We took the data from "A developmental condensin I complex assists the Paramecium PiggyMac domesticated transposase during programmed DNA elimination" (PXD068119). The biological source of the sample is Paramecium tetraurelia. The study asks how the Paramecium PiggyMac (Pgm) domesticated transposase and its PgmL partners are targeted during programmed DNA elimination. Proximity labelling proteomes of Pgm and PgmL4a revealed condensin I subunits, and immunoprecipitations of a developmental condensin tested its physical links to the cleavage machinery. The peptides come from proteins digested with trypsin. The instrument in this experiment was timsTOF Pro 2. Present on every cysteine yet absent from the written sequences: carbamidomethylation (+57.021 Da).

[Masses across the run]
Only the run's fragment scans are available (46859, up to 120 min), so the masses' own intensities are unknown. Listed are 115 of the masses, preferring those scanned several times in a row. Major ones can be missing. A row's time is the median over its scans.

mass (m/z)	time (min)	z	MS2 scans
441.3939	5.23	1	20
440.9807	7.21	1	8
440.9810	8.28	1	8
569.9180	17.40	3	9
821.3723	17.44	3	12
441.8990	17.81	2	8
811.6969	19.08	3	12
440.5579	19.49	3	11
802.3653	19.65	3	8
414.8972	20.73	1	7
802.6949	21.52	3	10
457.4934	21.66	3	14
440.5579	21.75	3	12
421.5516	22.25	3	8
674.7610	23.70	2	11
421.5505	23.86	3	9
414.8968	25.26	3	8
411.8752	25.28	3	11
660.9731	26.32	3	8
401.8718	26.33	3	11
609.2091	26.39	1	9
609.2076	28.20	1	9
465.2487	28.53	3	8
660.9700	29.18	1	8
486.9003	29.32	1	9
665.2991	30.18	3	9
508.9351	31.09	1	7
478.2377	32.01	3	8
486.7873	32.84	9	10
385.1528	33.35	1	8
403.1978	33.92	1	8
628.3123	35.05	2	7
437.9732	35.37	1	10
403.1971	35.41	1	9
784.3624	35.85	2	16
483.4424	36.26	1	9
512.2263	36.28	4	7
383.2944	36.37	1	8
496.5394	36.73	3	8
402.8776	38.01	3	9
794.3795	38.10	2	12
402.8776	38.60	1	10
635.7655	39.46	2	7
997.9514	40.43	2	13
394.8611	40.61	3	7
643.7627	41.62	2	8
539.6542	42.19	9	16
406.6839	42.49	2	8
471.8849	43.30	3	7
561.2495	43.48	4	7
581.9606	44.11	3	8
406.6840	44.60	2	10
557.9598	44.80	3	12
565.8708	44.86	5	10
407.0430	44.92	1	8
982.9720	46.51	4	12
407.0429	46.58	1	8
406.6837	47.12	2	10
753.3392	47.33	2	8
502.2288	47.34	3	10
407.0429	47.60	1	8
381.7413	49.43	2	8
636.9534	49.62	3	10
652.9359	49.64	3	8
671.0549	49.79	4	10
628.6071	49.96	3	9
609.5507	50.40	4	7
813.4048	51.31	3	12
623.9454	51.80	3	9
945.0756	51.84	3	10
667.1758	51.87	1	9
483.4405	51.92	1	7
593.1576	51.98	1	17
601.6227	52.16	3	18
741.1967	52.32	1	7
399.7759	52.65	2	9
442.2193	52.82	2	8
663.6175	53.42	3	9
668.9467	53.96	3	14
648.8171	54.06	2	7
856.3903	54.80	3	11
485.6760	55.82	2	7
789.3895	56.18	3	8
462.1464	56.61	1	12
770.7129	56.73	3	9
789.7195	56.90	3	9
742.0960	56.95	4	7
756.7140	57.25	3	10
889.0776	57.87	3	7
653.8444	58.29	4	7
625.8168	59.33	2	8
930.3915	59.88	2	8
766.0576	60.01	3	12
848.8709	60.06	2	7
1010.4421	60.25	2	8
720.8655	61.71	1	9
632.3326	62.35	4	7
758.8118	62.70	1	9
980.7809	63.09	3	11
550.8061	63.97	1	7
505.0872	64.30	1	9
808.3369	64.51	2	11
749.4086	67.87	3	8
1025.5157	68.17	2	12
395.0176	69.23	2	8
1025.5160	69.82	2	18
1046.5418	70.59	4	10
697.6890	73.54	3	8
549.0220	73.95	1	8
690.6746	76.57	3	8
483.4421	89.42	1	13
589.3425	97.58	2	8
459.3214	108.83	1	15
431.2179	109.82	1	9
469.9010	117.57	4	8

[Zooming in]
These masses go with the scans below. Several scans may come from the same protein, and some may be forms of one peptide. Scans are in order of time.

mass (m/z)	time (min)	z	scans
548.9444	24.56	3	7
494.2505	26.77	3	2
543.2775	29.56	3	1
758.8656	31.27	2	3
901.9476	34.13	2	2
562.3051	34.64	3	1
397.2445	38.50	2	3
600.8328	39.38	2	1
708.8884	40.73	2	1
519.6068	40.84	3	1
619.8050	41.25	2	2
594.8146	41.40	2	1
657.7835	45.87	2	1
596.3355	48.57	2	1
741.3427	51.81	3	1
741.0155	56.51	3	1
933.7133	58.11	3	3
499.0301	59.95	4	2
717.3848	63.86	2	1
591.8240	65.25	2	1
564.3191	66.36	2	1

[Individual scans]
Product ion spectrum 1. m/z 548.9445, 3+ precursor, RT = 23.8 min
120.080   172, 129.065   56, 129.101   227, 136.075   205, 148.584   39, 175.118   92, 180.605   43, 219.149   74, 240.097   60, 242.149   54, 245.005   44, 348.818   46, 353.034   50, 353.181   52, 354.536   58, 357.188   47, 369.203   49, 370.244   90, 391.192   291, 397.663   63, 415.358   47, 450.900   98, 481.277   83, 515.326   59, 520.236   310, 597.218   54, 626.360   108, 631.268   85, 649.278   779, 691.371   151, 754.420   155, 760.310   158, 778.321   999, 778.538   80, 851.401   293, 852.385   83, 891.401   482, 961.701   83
Peak identities: 120.08 is b2-H2O++, 175.12 is y1, 242.15 is int. QL, 369.20 is b6-NH3++, 370.24 is b3, 391.19 is y3, 481.28 is b4-NH3, 520.24 is y4, 626.36 is b5, 631.27 is y5-H2O, 649.28 is y5, 754.42 is b6, 760.31 is y6-H2O, 778.32 is y6, 891.40 is y7
Possible identities:
* KQLQQQLEEESER (confidence 0.99)
Protein: PiggyBac transposable element-derived protein domain-containing protein (GSPATT00016627001, A0DFJ7)

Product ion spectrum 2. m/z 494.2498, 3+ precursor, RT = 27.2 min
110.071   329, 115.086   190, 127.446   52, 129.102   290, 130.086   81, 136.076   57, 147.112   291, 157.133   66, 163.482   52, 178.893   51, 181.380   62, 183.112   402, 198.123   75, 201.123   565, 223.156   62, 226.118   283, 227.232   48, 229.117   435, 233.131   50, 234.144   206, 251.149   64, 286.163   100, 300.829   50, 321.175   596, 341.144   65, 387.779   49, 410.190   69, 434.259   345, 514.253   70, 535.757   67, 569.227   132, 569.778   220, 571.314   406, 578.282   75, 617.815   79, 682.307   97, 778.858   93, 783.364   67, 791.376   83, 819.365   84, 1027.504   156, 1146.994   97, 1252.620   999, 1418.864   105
Peak identities: 110.07 is imm(H), 129.10 is y1-H2O, 130.09 is y1-NH3, 147.11 is y1, 198.12 is int. PQ-CO, 201.12 is a2, 223.16 is int. LH-CO, 226.12 is int. PQ, 229.12 is b2, 234.14 is y2, 251.15 is int. LH, 286.16 is y5++, 321.18 is y3, 341.14 is int. DPQ, 434.26 is y4, 514.25 is y9++, 569.23 is int. PQDNN, 569.78 is y10-NH3++, 571.31 is y5, 578.28 is y10++, 617.82 is y11-H2O++, 682.31 is int. PQDNNL, 1027.50 is y9, 1252.62 is y11
Possible identities:
* LDPQDNNLHISSK (confidence 0.99)
Protein: DNA/RNA-binding protein Alba-like domain-containing protein (GSPATT00006317001, A0C4V1)

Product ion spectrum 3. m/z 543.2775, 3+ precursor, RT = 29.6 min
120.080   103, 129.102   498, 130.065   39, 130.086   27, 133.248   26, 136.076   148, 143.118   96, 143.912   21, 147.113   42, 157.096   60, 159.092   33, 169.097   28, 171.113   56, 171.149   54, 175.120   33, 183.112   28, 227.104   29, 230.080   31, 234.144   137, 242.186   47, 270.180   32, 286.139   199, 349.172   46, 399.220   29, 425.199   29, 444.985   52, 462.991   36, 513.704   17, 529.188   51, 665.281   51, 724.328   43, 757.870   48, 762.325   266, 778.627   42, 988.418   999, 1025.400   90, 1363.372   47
Peak identities: 129.10 is y1-H2O, 130.09 is y1-NH3, 143.12 is a2, 147.11 is y1, 157.10 is int. GV, 171.11 is b2, 227.10 is int. PE, 234.14 is y2, 242.19 is a3, 270.18 is b3, 286.14 is int. GVE, 349.17 is y3, 399.22 is b4, 529.19 is int. PSNDD, 665.28 is y6, 757.87 is y14++, 762.33 is y7, 988.42 is y9
Possible identities:
* LGVEIKPEPSNDDSK (confidence 0.99)
Protein: a variant or close relative of Thioredoxin domain-containing protein (GSPATT00006796001, A0C9M3)

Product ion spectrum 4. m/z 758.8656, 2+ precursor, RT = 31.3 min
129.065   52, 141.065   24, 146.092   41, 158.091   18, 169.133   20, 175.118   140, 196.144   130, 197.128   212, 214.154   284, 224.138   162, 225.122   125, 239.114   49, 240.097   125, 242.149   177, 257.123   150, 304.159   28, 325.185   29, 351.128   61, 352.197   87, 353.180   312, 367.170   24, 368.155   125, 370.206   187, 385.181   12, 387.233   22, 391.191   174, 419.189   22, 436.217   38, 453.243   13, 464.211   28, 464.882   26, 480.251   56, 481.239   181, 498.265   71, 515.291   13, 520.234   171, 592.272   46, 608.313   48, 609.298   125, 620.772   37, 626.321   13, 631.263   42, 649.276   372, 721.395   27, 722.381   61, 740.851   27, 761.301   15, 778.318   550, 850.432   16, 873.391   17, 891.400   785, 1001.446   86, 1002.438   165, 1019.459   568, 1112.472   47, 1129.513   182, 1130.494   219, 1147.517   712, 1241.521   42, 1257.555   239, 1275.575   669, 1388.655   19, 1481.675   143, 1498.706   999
Against scan 1, this peptide measures about 128.10 Da lighter. Shared peaks include scan 1's y1, y3, y4, y5, y6 and y7. Moved by the same mass: that scan's b3 to 242.15 (b2 here), b5 to 498.27 (b4 here), b6 to 626.32 (b5 here).
Peak identities: 158.09 is y1-NH3, 175.12 is y1, 214.15 is a2, 224.14 is b2-H2O, 225.12 is b2-NH3, 242.15 is b2, 257.12 is int. QQ, 304.16 is y2, 352.20 is b3-H2O, 353.18 is b3-NH3, 370.21 is b3, 385.18 is int. QQQ, 391.19 is y3, 480.25 is b4-H2O, 481.24 is b4-NH3, 498.27 is b4, 520.23 is y4, 608.31 is b5-H2O, 609.30 is b5-NH3, 626.32 is b5, 631.26 is y5-H2O, 649.28 is y5, 721.40 is b6-H2O, 722.38 is b6-NH3, 778.32 is y6, 850.43 is b7-H2O, 873.39 is y7-H2O, 891.40 is y7, 1001.45 is y8-H2O, 1002.44 is y8-NH3, 1019.46 is y8, 1129.51 is y9-H2O, 1130.49 is y9-NH3, 1147.52 is y9, 1257.56 is y10-H2O, 1275.58 is y10, 1388.66 is y11
Possible identities:
* QLQQQLEEESER (confidence 0.99)
Protein: PiggyBac transposable element-derived protein domain-containing protein (GSPATT00016627001, A0DFJ7)

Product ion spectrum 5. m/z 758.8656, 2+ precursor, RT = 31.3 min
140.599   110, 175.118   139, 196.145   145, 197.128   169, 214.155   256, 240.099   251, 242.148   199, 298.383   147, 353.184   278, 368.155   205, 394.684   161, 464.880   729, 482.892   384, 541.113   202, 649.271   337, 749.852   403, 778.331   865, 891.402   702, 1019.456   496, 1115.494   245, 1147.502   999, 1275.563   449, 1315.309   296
Same precursor as scan 4 and at about the same time. The peaks in common include that scan's b2, y1, y5, y6, y7, y8, y9 and y10.
Peak identities: 175.12 is y1, 214.16 is a2, 242.15 is b2, 353.18 is b3-NH3, 649.27 is y5, 749.85 is precursor-H2O++, 778.33 is y6, 891.40 is y7, 1019.46 is y8, 1147.50 is y9, 1275.56 is y10
Possible identities:
* QLQQQLEEESER (confidence 0.99)
Protein: PiggyBac transposable element-derived protein domain-containing protein (GSPATT00016627001, A0DFJ7)

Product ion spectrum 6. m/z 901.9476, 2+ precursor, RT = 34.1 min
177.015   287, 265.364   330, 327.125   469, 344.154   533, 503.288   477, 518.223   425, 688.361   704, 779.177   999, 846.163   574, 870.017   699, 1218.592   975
Peak identities: 327.13 is b3-NH3, 344.15 is b3, 503.29 is y4, 688.36 is y6, 1218.59 is y11
Possible identities:
* QSQIQSNSEIGQDLQK (confidence 0.90)
Protein: PiggyBac transposable element-derived protein domain-containing protein (GSPATT00016627001, A0DFJ7)

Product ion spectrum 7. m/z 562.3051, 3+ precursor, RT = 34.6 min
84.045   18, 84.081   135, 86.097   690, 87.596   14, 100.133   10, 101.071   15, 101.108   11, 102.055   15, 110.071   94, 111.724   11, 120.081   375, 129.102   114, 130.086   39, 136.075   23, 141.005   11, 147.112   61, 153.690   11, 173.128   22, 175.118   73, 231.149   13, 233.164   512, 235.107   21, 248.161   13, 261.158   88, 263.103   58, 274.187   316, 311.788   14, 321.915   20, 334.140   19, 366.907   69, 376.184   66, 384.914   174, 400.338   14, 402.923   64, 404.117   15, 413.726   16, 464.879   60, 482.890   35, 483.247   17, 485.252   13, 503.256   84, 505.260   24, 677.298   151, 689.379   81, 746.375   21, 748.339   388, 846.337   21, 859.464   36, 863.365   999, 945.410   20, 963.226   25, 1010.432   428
Peak identities: 84.05 is imm(E-H2O), 84.08 is imm(K-NH3), 86.10 is imm(L/I), 101.07 is imm(Q), 101.11 is a1, 102.06 is imm(E), 110.07 is imm(H), 120.08 is imm(F), 129.10 is y1-H2O, 130.09 is y1-NH3, 147.11 is y1, 248.16 is y2, 413.73 is y8++, 505.26 is y5, 689.38 is y7, 746.38 is b6, 859.46 is b7
Possible identities:
* KFQNVELHALGEATK (confidence 0.75)
Protein: DNA/RNA-binding protein Alba-like domain-containing protein (GSPATT00006317001, A0C4V1), if the peptide is right

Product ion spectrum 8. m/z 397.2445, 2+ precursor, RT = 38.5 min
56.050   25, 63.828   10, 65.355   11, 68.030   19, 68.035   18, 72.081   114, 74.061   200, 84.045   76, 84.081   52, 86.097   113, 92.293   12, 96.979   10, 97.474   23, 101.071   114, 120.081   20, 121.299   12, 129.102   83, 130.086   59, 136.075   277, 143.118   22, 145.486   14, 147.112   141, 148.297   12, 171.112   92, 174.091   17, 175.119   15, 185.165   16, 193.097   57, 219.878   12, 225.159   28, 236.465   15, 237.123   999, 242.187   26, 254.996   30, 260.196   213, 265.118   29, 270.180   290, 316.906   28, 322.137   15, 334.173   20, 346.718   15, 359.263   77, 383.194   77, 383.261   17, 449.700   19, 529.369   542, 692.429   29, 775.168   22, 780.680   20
Peak identities: 72.08 is imm(V), 74.06 is a1, 84.08 is imm(K-NH3), 86.10 is imm(L/I), 129.10 is y1-H2O, 130.09 is y1-NH3, 136.08 is imm(Y), 143.12 is int. GI-CO, 147.11 is y1, 171.11 is int. GI, 237.12 is a2, 242.19 is y2-H2O, 260.20 is y2, 265.12 is b2, 270.18 is int. GIV, 322.14 is b3, 334.17 is int. YGI, 346.72 is y6++, 359.26 is y3, 383.26 is int. GIVL, 529.37 is y5, 692.43 is y6
Possible identities:
* TYGIVLK (confidence 0.90)
Protein: 60S ribosomal protein L18a (GSPATT00006197001, A0C0M7)

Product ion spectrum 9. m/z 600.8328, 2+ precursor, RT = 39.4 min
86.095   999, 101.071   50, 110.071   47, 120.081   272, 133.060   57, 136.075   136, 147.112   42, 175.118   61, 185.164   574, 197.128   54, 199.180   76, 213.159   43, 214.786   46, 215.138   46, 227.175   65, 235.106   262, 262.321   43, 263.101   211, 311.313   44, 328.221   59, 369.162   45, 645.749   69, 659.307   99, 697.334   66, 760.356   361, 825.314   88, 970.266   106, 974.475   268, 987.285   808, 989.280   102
Peak identities: 86.10 is imm(L/I), 175.12 is y1, 199.18 is a2, 227.18 is b2, 328.22 is b3, 659.31 is y6, 760.36 is y7, 974.48 is y9
Possible identities:
* LLTITGPNSER (confidence 0.85)
Protein: Uncharacterized protein (GSPATT00032467001, A0BVP8)

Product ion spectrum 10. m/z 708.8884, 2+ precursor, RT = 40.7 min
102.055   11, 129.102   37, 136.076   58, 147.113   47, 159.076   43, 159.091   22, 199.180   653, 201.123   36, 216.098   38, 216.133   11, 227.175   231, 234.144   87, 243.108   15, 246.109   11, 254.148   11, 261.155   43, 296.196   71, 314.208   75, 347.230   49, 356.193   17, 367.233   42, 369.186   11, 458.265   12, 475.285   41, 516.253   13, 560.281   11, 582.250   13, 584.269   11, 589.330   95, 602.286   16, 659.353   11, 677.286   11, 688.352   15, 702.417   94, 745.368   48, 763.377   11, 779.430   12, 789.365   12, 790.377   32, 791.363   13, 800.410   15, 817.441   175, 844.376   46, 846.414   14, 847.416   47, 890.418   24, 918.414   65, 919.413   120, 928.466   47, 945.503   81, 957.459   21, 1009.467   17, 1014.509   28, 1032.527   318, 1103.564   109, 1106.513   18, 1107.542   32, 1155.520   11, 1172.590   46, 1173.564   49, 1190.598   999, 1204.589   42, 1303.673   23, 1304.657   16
Peak identities: 129.10 is y1-H2O, 147.11 is y1, 159.08 is int. SA, 199.18 is a2, 201.12 is int. IS, 216.10 is int. SQ, 216.13 is y2-H2O, 227.18 is b2, 234.14 is y2, 243.11 is int. NQ, 246.11 is int. SAS, 296.20 is b3-H2O, 314.21 is b3, 347.23 is y3, 356.19 is int. LNQ, 367.23 is b4-H2O, 458.27 is y4-NH3, 475.29 is y4, 589.33 is y5, 702.42 is y6, 800.41 is y7-NH3, 817.44 is y7, 928.47 is y8-NH3, 945.50 is y8, 1014.51 is y9-H2O, 1032.53 is y9, 1103.56 is y10, 1172.59 is y11-H2O, 1173.56 is y11-NH3, 1190.60 is y11, 1303.67 is y12
Possible identities:
* IISASQDLNQISK (confidence 0.99)
Protein: PiggyBac transposable element-derived protein domain-containing protein (GSPATT00016627001, A0DFJ7)

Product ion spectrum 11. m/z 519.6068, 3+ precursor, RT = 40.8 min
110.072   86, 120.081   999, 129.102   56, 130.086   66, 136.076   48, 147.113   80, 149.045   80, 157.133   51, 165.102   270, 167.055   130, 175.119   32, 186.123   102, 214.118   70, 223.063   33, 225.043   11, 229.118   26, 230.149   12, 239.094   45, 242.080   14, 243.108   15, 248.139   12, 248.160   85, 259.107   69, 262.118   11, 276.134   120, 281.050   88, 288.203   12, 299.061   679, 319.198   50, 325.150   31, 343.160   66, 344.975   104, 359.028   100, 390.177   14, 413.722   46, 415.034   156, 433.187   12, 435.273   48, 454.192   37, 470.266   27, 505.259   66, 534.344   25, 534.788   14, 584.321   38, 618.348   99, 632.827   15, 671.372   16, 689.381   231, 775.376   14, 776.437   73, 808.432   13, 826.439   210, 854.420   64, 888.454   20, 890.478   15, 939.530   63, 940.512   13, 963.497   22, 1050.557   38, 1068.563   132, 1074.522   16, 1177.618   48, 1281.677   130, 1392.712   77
Peak identities: 110.07 is imm(H), 120.08 is imm(F), 129.10 is y1-H2O, 130.09 is y1-NH3, 147.11 is y1, 186.12 is int. NV-CO, 214.12 is int. NV, 229.12 is int. VE, 230.15 is y2-H2O, 243.11 is int. QN, 248.14 is a2, 248.16 is y2, 259.11 is b2-NH3, 276.13 is b2, 319.20 is y3, 325.15 is int. NVE-H2O, 343.16 is int. NVE, 390.18 is b3, 413.72 is y8++, 435.27 is int. LHAL, 470.27 is y9++, 505.26 is y5, 534.79 is y10++, 584.32 is y11++, 618.35 is y6, 632.83 is y12-NH3++, 671.37 is y7-H2O, 689.38 is y7, 808.43 is y8-H2O, 826.44 is y8, 939.53 is y9, 1050.56 is y10-H2O, 1068.56 is y10, 1281.68 is y12
Possible identities:
* FQNVELHALGEATK (confidence 0.99)
Protein: DNA/RNA-binding protein Alba-like domain-containing protein (GSPATT00006317001, A0C4V1)

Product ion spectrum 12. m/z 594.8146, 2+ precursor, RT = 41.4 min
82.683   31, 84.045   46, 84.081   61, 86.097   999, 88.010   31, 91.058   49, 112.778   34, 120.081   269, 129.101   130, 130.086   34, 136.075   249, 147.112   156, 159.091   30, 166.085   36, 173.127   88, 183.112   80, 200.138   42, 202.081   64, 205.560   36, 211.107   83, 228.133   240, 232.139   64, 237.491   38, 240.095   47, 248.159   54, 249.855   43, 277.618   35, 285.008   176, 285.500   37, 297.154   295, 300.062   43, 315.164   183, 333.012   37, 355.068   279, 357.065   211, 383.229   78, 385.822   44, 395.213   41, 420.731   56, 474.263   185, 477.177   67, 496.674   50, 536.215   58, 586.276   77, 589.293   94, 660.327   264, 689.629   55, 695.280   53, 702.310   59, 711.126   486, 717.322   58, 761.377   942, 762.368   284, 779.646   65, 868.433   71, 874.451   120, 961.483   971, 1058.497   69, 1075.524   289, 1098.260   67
Peak identities: 84.05 is imm(E-H2O), 86.10 is imm(L/I), 200.14 is a2, 202.08 is int. NS, 211.11 is b2-NH3, 228.13 is b2, 232.14 is y2, 297.15 is b3-H2O, 315.16 is b3, 474.26 is y4, 589.29 is y5, 660.33 is y6, 761.38 is y7, 874.45 is y8, 961.48 is y9, 1058.50 is y10-NH3, 1075.52 is y10
Possible identities:
* INSITADIEGR (confidence 0.99)
Protein: a variant or close relative of DNA/RNA-binding protein Alba-like domain-containing protein (GSPATT00006317001, A0C4V1)

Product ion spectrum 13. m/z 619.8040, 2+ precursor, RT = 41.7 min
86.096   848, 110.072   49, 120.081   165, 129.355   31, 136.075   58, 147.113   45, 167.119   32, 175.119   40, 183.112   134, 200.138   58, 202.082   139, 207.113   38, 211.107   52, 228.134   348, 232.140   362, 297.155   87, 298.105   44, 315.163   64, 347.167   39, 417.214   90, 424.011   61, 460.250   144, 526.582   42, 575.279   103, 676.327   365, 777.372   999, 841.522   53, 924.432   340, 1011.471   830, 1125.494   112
Peak identities: 86.10 is imm(L/I), 120.08 is imm(F), 175.12 is y1, 200.14 is a2, 202.08 is int. NS, 211.11 is b2-NH3, 228.13 is b2, 232.14 is y2, 297.16 is b3-H2O, 315.16 is b3, 347.17 is y3, 460.25 is y4, 575.28 is y5, 676.33 is y6, 777.37 is y7, 924.43 is y8, 1011.47 is y9
Possible identities:
* INSFTTDIDGR (confidence 0.99)
Protein: a variant or close relative of DNA/RNA-binding protein Alba-like domain-containing protein (GSPATT00006317001, A0C4V1)

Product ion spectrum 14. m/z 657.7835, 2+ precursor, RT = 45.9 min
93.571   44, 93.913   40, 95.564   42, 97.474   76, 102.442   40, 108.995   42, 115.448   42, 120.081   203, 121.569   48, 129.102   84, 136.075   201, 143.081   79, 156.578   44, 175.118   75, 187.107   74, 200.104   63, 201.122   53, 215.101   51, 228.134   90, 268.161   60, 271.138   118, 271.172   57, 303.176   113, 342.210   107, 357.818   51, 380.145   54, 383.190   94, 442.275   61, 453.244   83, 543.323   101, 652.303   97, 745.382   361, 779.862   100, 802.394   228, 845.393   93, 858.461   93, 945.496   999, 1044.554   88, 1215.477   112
Peak identities: 120.08 is imm(F), 175.12 is y1, 187.11 is a2, 215.10 is b2, 303.18 is y3, 652.30 is y6, 1215.48 is y11
Possible identities:
* VDGDFESFDGAR (confidence 0.90)
Protein: protein disulfide-isomerase (GSPATT00027750001, A0BDV3)

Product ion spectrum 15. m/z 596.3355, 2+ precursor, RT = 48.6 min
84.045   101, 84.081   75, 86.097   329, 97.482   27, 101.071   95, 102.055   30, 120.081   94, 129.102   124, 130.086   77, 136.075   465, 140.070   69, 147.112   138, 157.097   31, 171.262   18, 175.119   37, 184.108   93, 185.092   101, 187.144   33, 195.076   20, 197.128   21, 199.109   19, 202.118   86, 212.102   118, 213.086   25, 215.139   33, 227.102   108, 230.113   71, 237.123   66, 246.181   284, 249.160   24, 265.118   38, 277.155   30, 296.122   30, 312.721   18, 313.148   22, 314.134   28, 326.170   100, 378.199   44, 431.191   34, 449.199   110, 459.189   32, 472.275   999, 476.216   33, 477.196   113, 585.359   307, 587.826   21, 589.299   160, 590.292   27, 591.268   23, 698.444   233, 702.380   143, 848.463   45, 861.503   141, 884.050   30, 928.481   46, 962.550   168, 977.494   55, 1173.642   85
Peak identities: 84.05 is imm(E-H2O), 84.08 is imm(K-NH3), 86.10 is imm(L/I), 101.07 is a1, 102.06 is imm(E), 129.10 is y1-H2O, 130.09 is y1-NH3, 136.08 is imm(Y), 147.11 is y1, 199.11 is int. PE-CO, 202.12 is a2, 212.10 is b2-H2O, 213.09 is b2-NH3, 227.10 is int. PE, 230.11 is b2, 237.12 is int. TY-CO, 246.18 is y2, 249.16 is int. YI-CO, 265.12 is int. TY, 277.16 is int. YI, 313.15 is b3-H2O, 314.13 is b3-NH3, 326.17 is int. PEV, 378.20 is int. TYI, 472.28 is y4, 476.22 is b4-H2O, 477.20 is b4-NH3, 585.36 is y5, 587.83 is precursor-NH3++, 589.30 is b5-H2O, 698.44 is y6, 702.38 is b6-H2O, 861.50 is y7, 928.48 is b8-H2O, 962.55 is y8
Possible identities:
* QTTYIIPEVK (confidence 0.99)
Protein: PiggyBac transposable element-derived protein domain-containing protein (GSPATT00016627001, A0DFJ7)

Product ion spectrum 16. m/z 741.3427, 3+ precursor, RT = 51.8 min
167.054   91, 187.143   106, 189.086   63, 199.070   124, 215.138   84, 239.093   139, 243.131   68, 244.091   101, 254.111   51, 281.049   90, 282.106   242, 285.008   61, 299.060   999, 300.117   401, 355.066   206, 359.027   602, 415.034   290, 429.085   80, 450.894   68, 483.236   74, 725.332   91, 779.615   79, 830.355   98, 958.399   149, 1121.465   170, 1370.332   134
Peak identities: 189.09 is a2, 199.07 is b2-H2O, 244.09 is int. N[Deamidated]GA, 300.12 is b3-H2O, 483.24 is y4, 725.33 is y12++, 830.36 is y7, 958.40 is y8, 1121.47 is y9
Possible identities:
* DTTLN[Deamidated]GAVSQLYQEM[Oxidation]AGNHR (confidence 0.90)
Protein: 60S ribosomal protein L18a (GSPATT00006197001, A0C0M7)

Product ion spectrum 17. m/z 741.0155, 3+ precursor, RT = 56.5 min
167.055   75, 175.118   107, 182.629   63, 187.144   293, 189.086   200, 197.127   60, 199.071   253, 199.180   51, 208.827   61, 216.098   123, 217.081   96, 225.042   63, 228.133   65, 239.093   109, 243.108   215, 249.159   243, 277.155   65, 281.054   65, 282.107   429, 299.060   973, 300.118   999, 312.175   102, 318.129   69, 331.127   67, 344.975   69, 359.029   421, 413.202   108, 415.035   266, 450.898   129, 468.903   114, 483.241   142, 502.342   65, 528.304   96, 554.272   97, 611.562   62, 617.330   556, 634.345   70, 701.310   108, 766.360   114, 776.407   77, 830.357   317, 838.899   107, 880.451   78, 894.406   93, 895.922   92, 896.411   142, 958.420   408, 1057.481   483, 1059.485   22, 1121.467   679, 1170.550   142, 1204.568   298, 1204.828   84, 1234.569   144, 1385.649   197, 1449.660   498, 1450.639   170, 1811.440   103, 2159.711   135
Compared with scan 16, the neutral mass is about 0.98 Da lighter. Recurring here: that scan's y4, y7, y8 and y9.
Peak identities: 175.12 is y1, 189.09 is a2, 199.07 is b2-H2O, 216.10 is int. SQ, 217.08 is b2, 228.13 is int. LN, 243.11 is int. NGA, 249.16 is int. LY-CO, 277.16 is int. LY, 300.12 is b3-H2O, 312.18 is y2, 318.13 is b3, 413.20 is b4-H2O, 483.24 is y4, 554.27 is y5, 701.31 is y6, 766.36 is y13-NH3++, 830.36 is y7, 838.90 is y15++, 895.92 is y16++, 958.42 is y8, 1057.48 is y9-CH4SO, 1121.47 is y9, 1234.57 is y10, 1385.65 is y12-CH4SO, 1449.66 is y12
Possible identities:
* DTTLNGAVSQLYQEM[Oxidation]AGNHR (confidence 0.99)
Protein: 60S ribosomal protein L18a (GSPATT00006197001, A0C0M7)

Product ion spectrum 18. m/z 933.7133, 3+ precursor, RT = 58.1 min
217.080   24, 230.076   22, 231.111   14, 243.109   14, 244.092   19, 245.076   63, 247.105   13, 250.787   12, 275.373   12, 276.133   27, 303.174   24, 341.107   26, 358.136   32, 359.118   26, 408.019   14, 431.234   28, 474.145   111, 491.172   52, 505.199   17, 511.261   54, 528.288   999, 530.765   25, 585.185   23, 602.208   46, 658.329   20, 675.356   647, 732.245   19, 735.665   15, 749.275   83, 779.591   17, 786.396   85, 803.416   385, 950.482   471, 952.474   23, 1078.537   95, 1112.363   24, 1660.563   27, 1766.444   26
Peak identities: 217.08 is a2, 230.08 is int. ND, 243.11 is int. NQ, 244.09 is int. EN, 245.08 is b2, 276.13 is int. QF, 303.17 is y2, 341.11 is b3-H2O, 358.14 is int. NDQ, 359.12 is b3, 431.23 is y3, 474.15 is b4, 505.20 is int. NDQF, 511.26 is y4-NH3, 528.29 is y4, 585.19 is b5-NH3, 602.21 is b5, 658.33 is y5-NH3, 675.36 is y5, 732.25 is b6-NH3, 749.28 is b6, 786.40 is y6-NH3, 803.42 is y6, 950.48 is y7, 1078.54 is y8
Possible identities:
* DENDQFNDNNGNDDNQFQFPQQR (confidence 0.99)
Protein: PiggyBac transposable element-derived protein domain-containing protein (GSPATT00016627001, A0DFJ7)

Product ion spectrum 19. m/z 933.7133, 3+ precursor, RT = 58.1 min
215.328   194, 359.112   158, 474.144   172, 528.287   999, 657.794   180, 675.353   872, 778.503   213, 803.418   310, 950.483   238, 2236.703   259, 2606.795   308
The same precursor as scan 18 and at about the same time. The peaks in common include scan 18's b4, y4, y5, y6 and y7.
Peak identities: 474.14 is b4, 528.29 is y4, 675.35 is y5, 803.42 is y6, 950.48 is y7
Possible identities:
* DENDQFNDNNGNDDNQFQFPQQR (confidence 0.60)
Protein: PiggyBac transposable element-derived protein domain-containing protein (GSPATT00016627001, A0DFJ7), if the peptide is right

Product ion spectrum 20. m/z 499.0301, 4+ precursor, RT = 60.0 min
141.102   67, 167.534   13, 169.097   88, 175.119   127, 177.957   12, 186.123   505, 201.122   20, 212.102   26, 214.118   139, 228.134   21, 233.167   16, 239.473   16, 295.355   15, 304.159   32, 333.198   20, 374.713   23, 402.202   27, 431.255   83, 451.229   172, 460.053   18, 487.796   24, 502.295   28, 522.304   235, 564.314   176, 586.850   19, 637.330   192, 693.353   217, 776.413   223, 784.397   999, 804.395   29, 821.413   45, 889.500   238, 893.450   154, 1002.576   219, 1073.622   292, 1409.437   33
Peak identities: 175.12 is y1, 304.16 is y2, 402.20 is y6-H2O++, 451.23 is y3, 564.31 is y4, 586.85 is b11++, 693.35 is y5, 776.41 is b7, 804.40 is y6-NH3, 821.41 is y6, 889.50 is b8, 1002.58 is b9, 1073.62 is b10
Possible identities:
* LRPSHGQILAVQELFER (confidence 0.99)
Protein: 60S ribosomal protein L18a (GSPATT00006197001, A0C0M7)

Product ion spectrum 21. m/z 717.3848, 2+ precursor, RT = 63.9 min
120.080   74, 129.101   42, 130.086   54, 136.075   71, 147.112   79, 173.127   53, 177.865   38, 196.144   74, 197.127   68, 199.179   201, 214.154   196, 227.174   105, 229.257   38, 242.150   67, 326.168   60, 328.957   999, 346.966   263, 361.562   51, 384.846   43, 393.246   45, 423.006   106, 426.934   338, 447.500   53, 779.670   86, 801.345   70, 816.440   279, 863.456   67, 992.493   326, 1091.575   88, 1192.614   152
Peak identities: 120.08 is imm(F), 129.10 is y1-H2O, 130.09 is y1-NH3, 147.11 is y1, 214.15 is a2, 242.15 is b2, 326.17 is b3-NH3, 393.25 is y3, 863.46 is y7, 992.49 is y8, 1091.58 is y9, 1192.61 is y10
Possible identities:
* QLTVENLNEFVK (confidence 0.98)
Protein: Thioredoxin domain-containing protein (GSPATT00006796001, A0C9M3)

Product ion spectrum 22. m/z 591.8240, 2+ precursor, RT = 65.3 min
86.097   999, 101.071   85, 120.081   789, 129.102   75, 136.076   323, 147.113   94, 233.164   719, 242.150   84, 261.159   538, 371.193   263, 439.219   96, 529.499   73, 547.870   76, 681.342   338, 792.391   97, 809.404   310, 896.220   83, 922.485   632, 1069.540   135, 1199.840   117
Peak identities: 86.10 is imm(L/I), 101.07 is imm(Q), 120.08 is imm(F), 129.10 is y1-H2O, 136.08 is imm(Y), 147.11 is y1, 233.16 is a2, 242.15 is int. LQ, 261.16 is b2, 371.19 is int. LQE, 439.22 is y3, 681.34 is y5, 809.40 is y6, 922.49 is y7, 1069.54 is y8
Possible identities:
* LFLQELYEK (confidence 0.99)
Protein: Uncharacterized protein (GSPATT00017332001, A0DIV8)

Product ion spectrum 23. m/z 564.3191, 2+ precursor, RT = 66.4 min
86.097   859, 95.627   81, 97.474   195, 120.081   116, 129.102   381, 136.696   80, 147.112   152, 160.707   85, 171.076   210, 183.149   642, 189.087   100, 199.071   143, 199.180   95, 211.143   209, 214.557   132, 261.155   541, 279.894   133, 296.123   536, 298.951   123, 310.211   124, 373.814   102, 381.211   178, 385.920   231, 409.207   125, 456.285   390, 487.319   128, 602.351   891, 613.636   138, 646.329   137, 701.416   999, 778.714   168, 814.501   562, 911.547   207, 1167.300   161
Peak identities: 86.10 is imm(L/I), 129.10 is y1-H2O, 147.11 is y1, 183.15 is int. PL-CO, 189.09 is a2, 199.07 is b2-H2O, 211.14 is int. PL, 261.16 is y2, 296.12 is b3-H2O, 310.21 is int. PLV, 409.21 is b4-H2O, 456.29 is y8++, 487.32 is y4, 602.35 is y5, 701.42 is y6, 814.50 is y7, 911.55 is y8
Possible identities:
* ESPLVN[Deamidated]LLNK (confidence 0.99)
Protein: PiggyBac transposable element-derived protein domain-containing protein (GSPATT00016627001, A0DFJ7)

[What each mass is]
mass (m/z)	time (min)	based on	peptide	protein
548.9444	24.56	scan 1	KQLQQQLEEESER	PiggyBac transposable element-derived protein domain-containing protein (A0DFJ7)
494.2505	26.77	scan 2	LDPQDNNLHISSK	DNA/RNA-binding protein Alba-like domain-containing protein (A0C4V1)
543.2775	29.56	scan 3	LGVEIKPEPSNDDSK	a variant or close relative of Thioredoxin domain-containing protein (A0C9M3)
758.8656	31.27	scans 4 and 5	QLQQQLEEESER	PiggyBac transposable element-derived protein domain-containing protein (A0DFJ7)
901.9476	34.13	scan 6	QSQIQSNSEIGQDLQK	PiggyBac transposable element-derived protein domain-containing protein (A0DFJ7)
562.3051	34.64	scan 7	KFQNVELHALGEATK (uncertain)	DNA/RNA-binding protein Alba-like domain-containing protein (A0C4V1), if the peptide is right
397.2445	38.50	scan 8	TYGIVLK	60S ribosomal protein L18a (A0C0M7)
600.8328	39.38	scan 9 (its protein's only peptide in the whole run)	LLTITGPNSER	Uncharacterized protein (A0BVP8) (rests on one peptide)
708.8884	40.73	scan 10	IISASQDLNQISK	PiggyBac transposable element-derived protein domain-containing protein (A0DFJ7)
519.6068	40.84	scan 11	FQNVELHALGEATK	DNA/RNA-binding protein Alba-like domain-containing protein (A0C4V1)
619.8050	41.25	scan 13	INSFTTDIDGR	a variant or close relative of DNA/RNA-binding protein Alba-like domain-containing protein (A0C4V1)
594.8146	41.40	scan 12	INSITADIEGR	a variant or close relative of DNA/RNA-binding protein Alba-like domain-containing protein (A0C4V1)
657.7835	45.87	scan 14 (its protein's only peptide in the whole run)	VDGDFESFDGAR	protein disulfide-isomerase (A0BDV3) (rests on one peptide)
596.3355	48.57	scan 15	QTTYIIPEVK	PiggyBac transposable element-derived protein domain-containing protein (A0DFJ7)
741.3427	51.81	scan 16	DTTLN[Deamidated]GAVSQLYQEM[Oxidation]AGNHR	60S ribosomal protein L18a (A0C0M7)
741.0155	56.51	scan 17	DTTLNGAVSQLYQEM[Oxidation]AGNHR	60S ribosomal protein L18a (A0C0M7)
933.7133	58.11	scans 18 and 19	DENDQFNDNNGNDDNQFQFPQQR	PiggyBac transposable element-derived protein domain-containing protein (A0DFJ7)
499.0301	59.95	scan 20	LRPSHGQILAVQELFER	60S ribosomal protein L18a (A0C0M7)
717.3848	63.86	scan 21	QLTVENLNEFVK	Thioredoxin domain-containing protein (A0C9M3)
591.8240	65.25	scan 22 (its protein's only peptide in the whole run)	LFLQELYEK	Uncharacterized protein (A0DIV8) (rests on one peptide)
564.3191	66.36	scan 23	ESPLVN[Deamidated]LLNK	PiggyBac transposable element-derived protein domain-containing protein (A0DFJ7)

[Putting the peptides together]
- Scans 1, 4, 5, 6, 10, 15, 18 and 23: 7 peptides of PiggyBac transposable element-derived protein domain-containing protein (GSPATT00016627001, A0DFJ7). These scans cover residues 796-805, 829-838, 892-914, 982-994 and 1021-1049 of its 1065 residues. Scan 19 may belong here too.
- Scans 2, 11, 12 and 13: 4 peptides of DNA/RNA-binding protein Alba-like domain-containing protein (GSPATT00006317001, A0C4V1) or of its close relatives. Scan 7 may belong here too.
- Scans 3 and 21: 2 peptides of Thioredoxin domain-containing protein (GSPATT00006796001, A0C9M3) or of its close relatives.
- Scans 8, 16, 17 and 20: 3 peptides of 60S ribosomal protein L18a (GSPATT00006197001, A0C0M7). These scans cover residues 65-81, 88-94 and 110-129 of its 192 residues.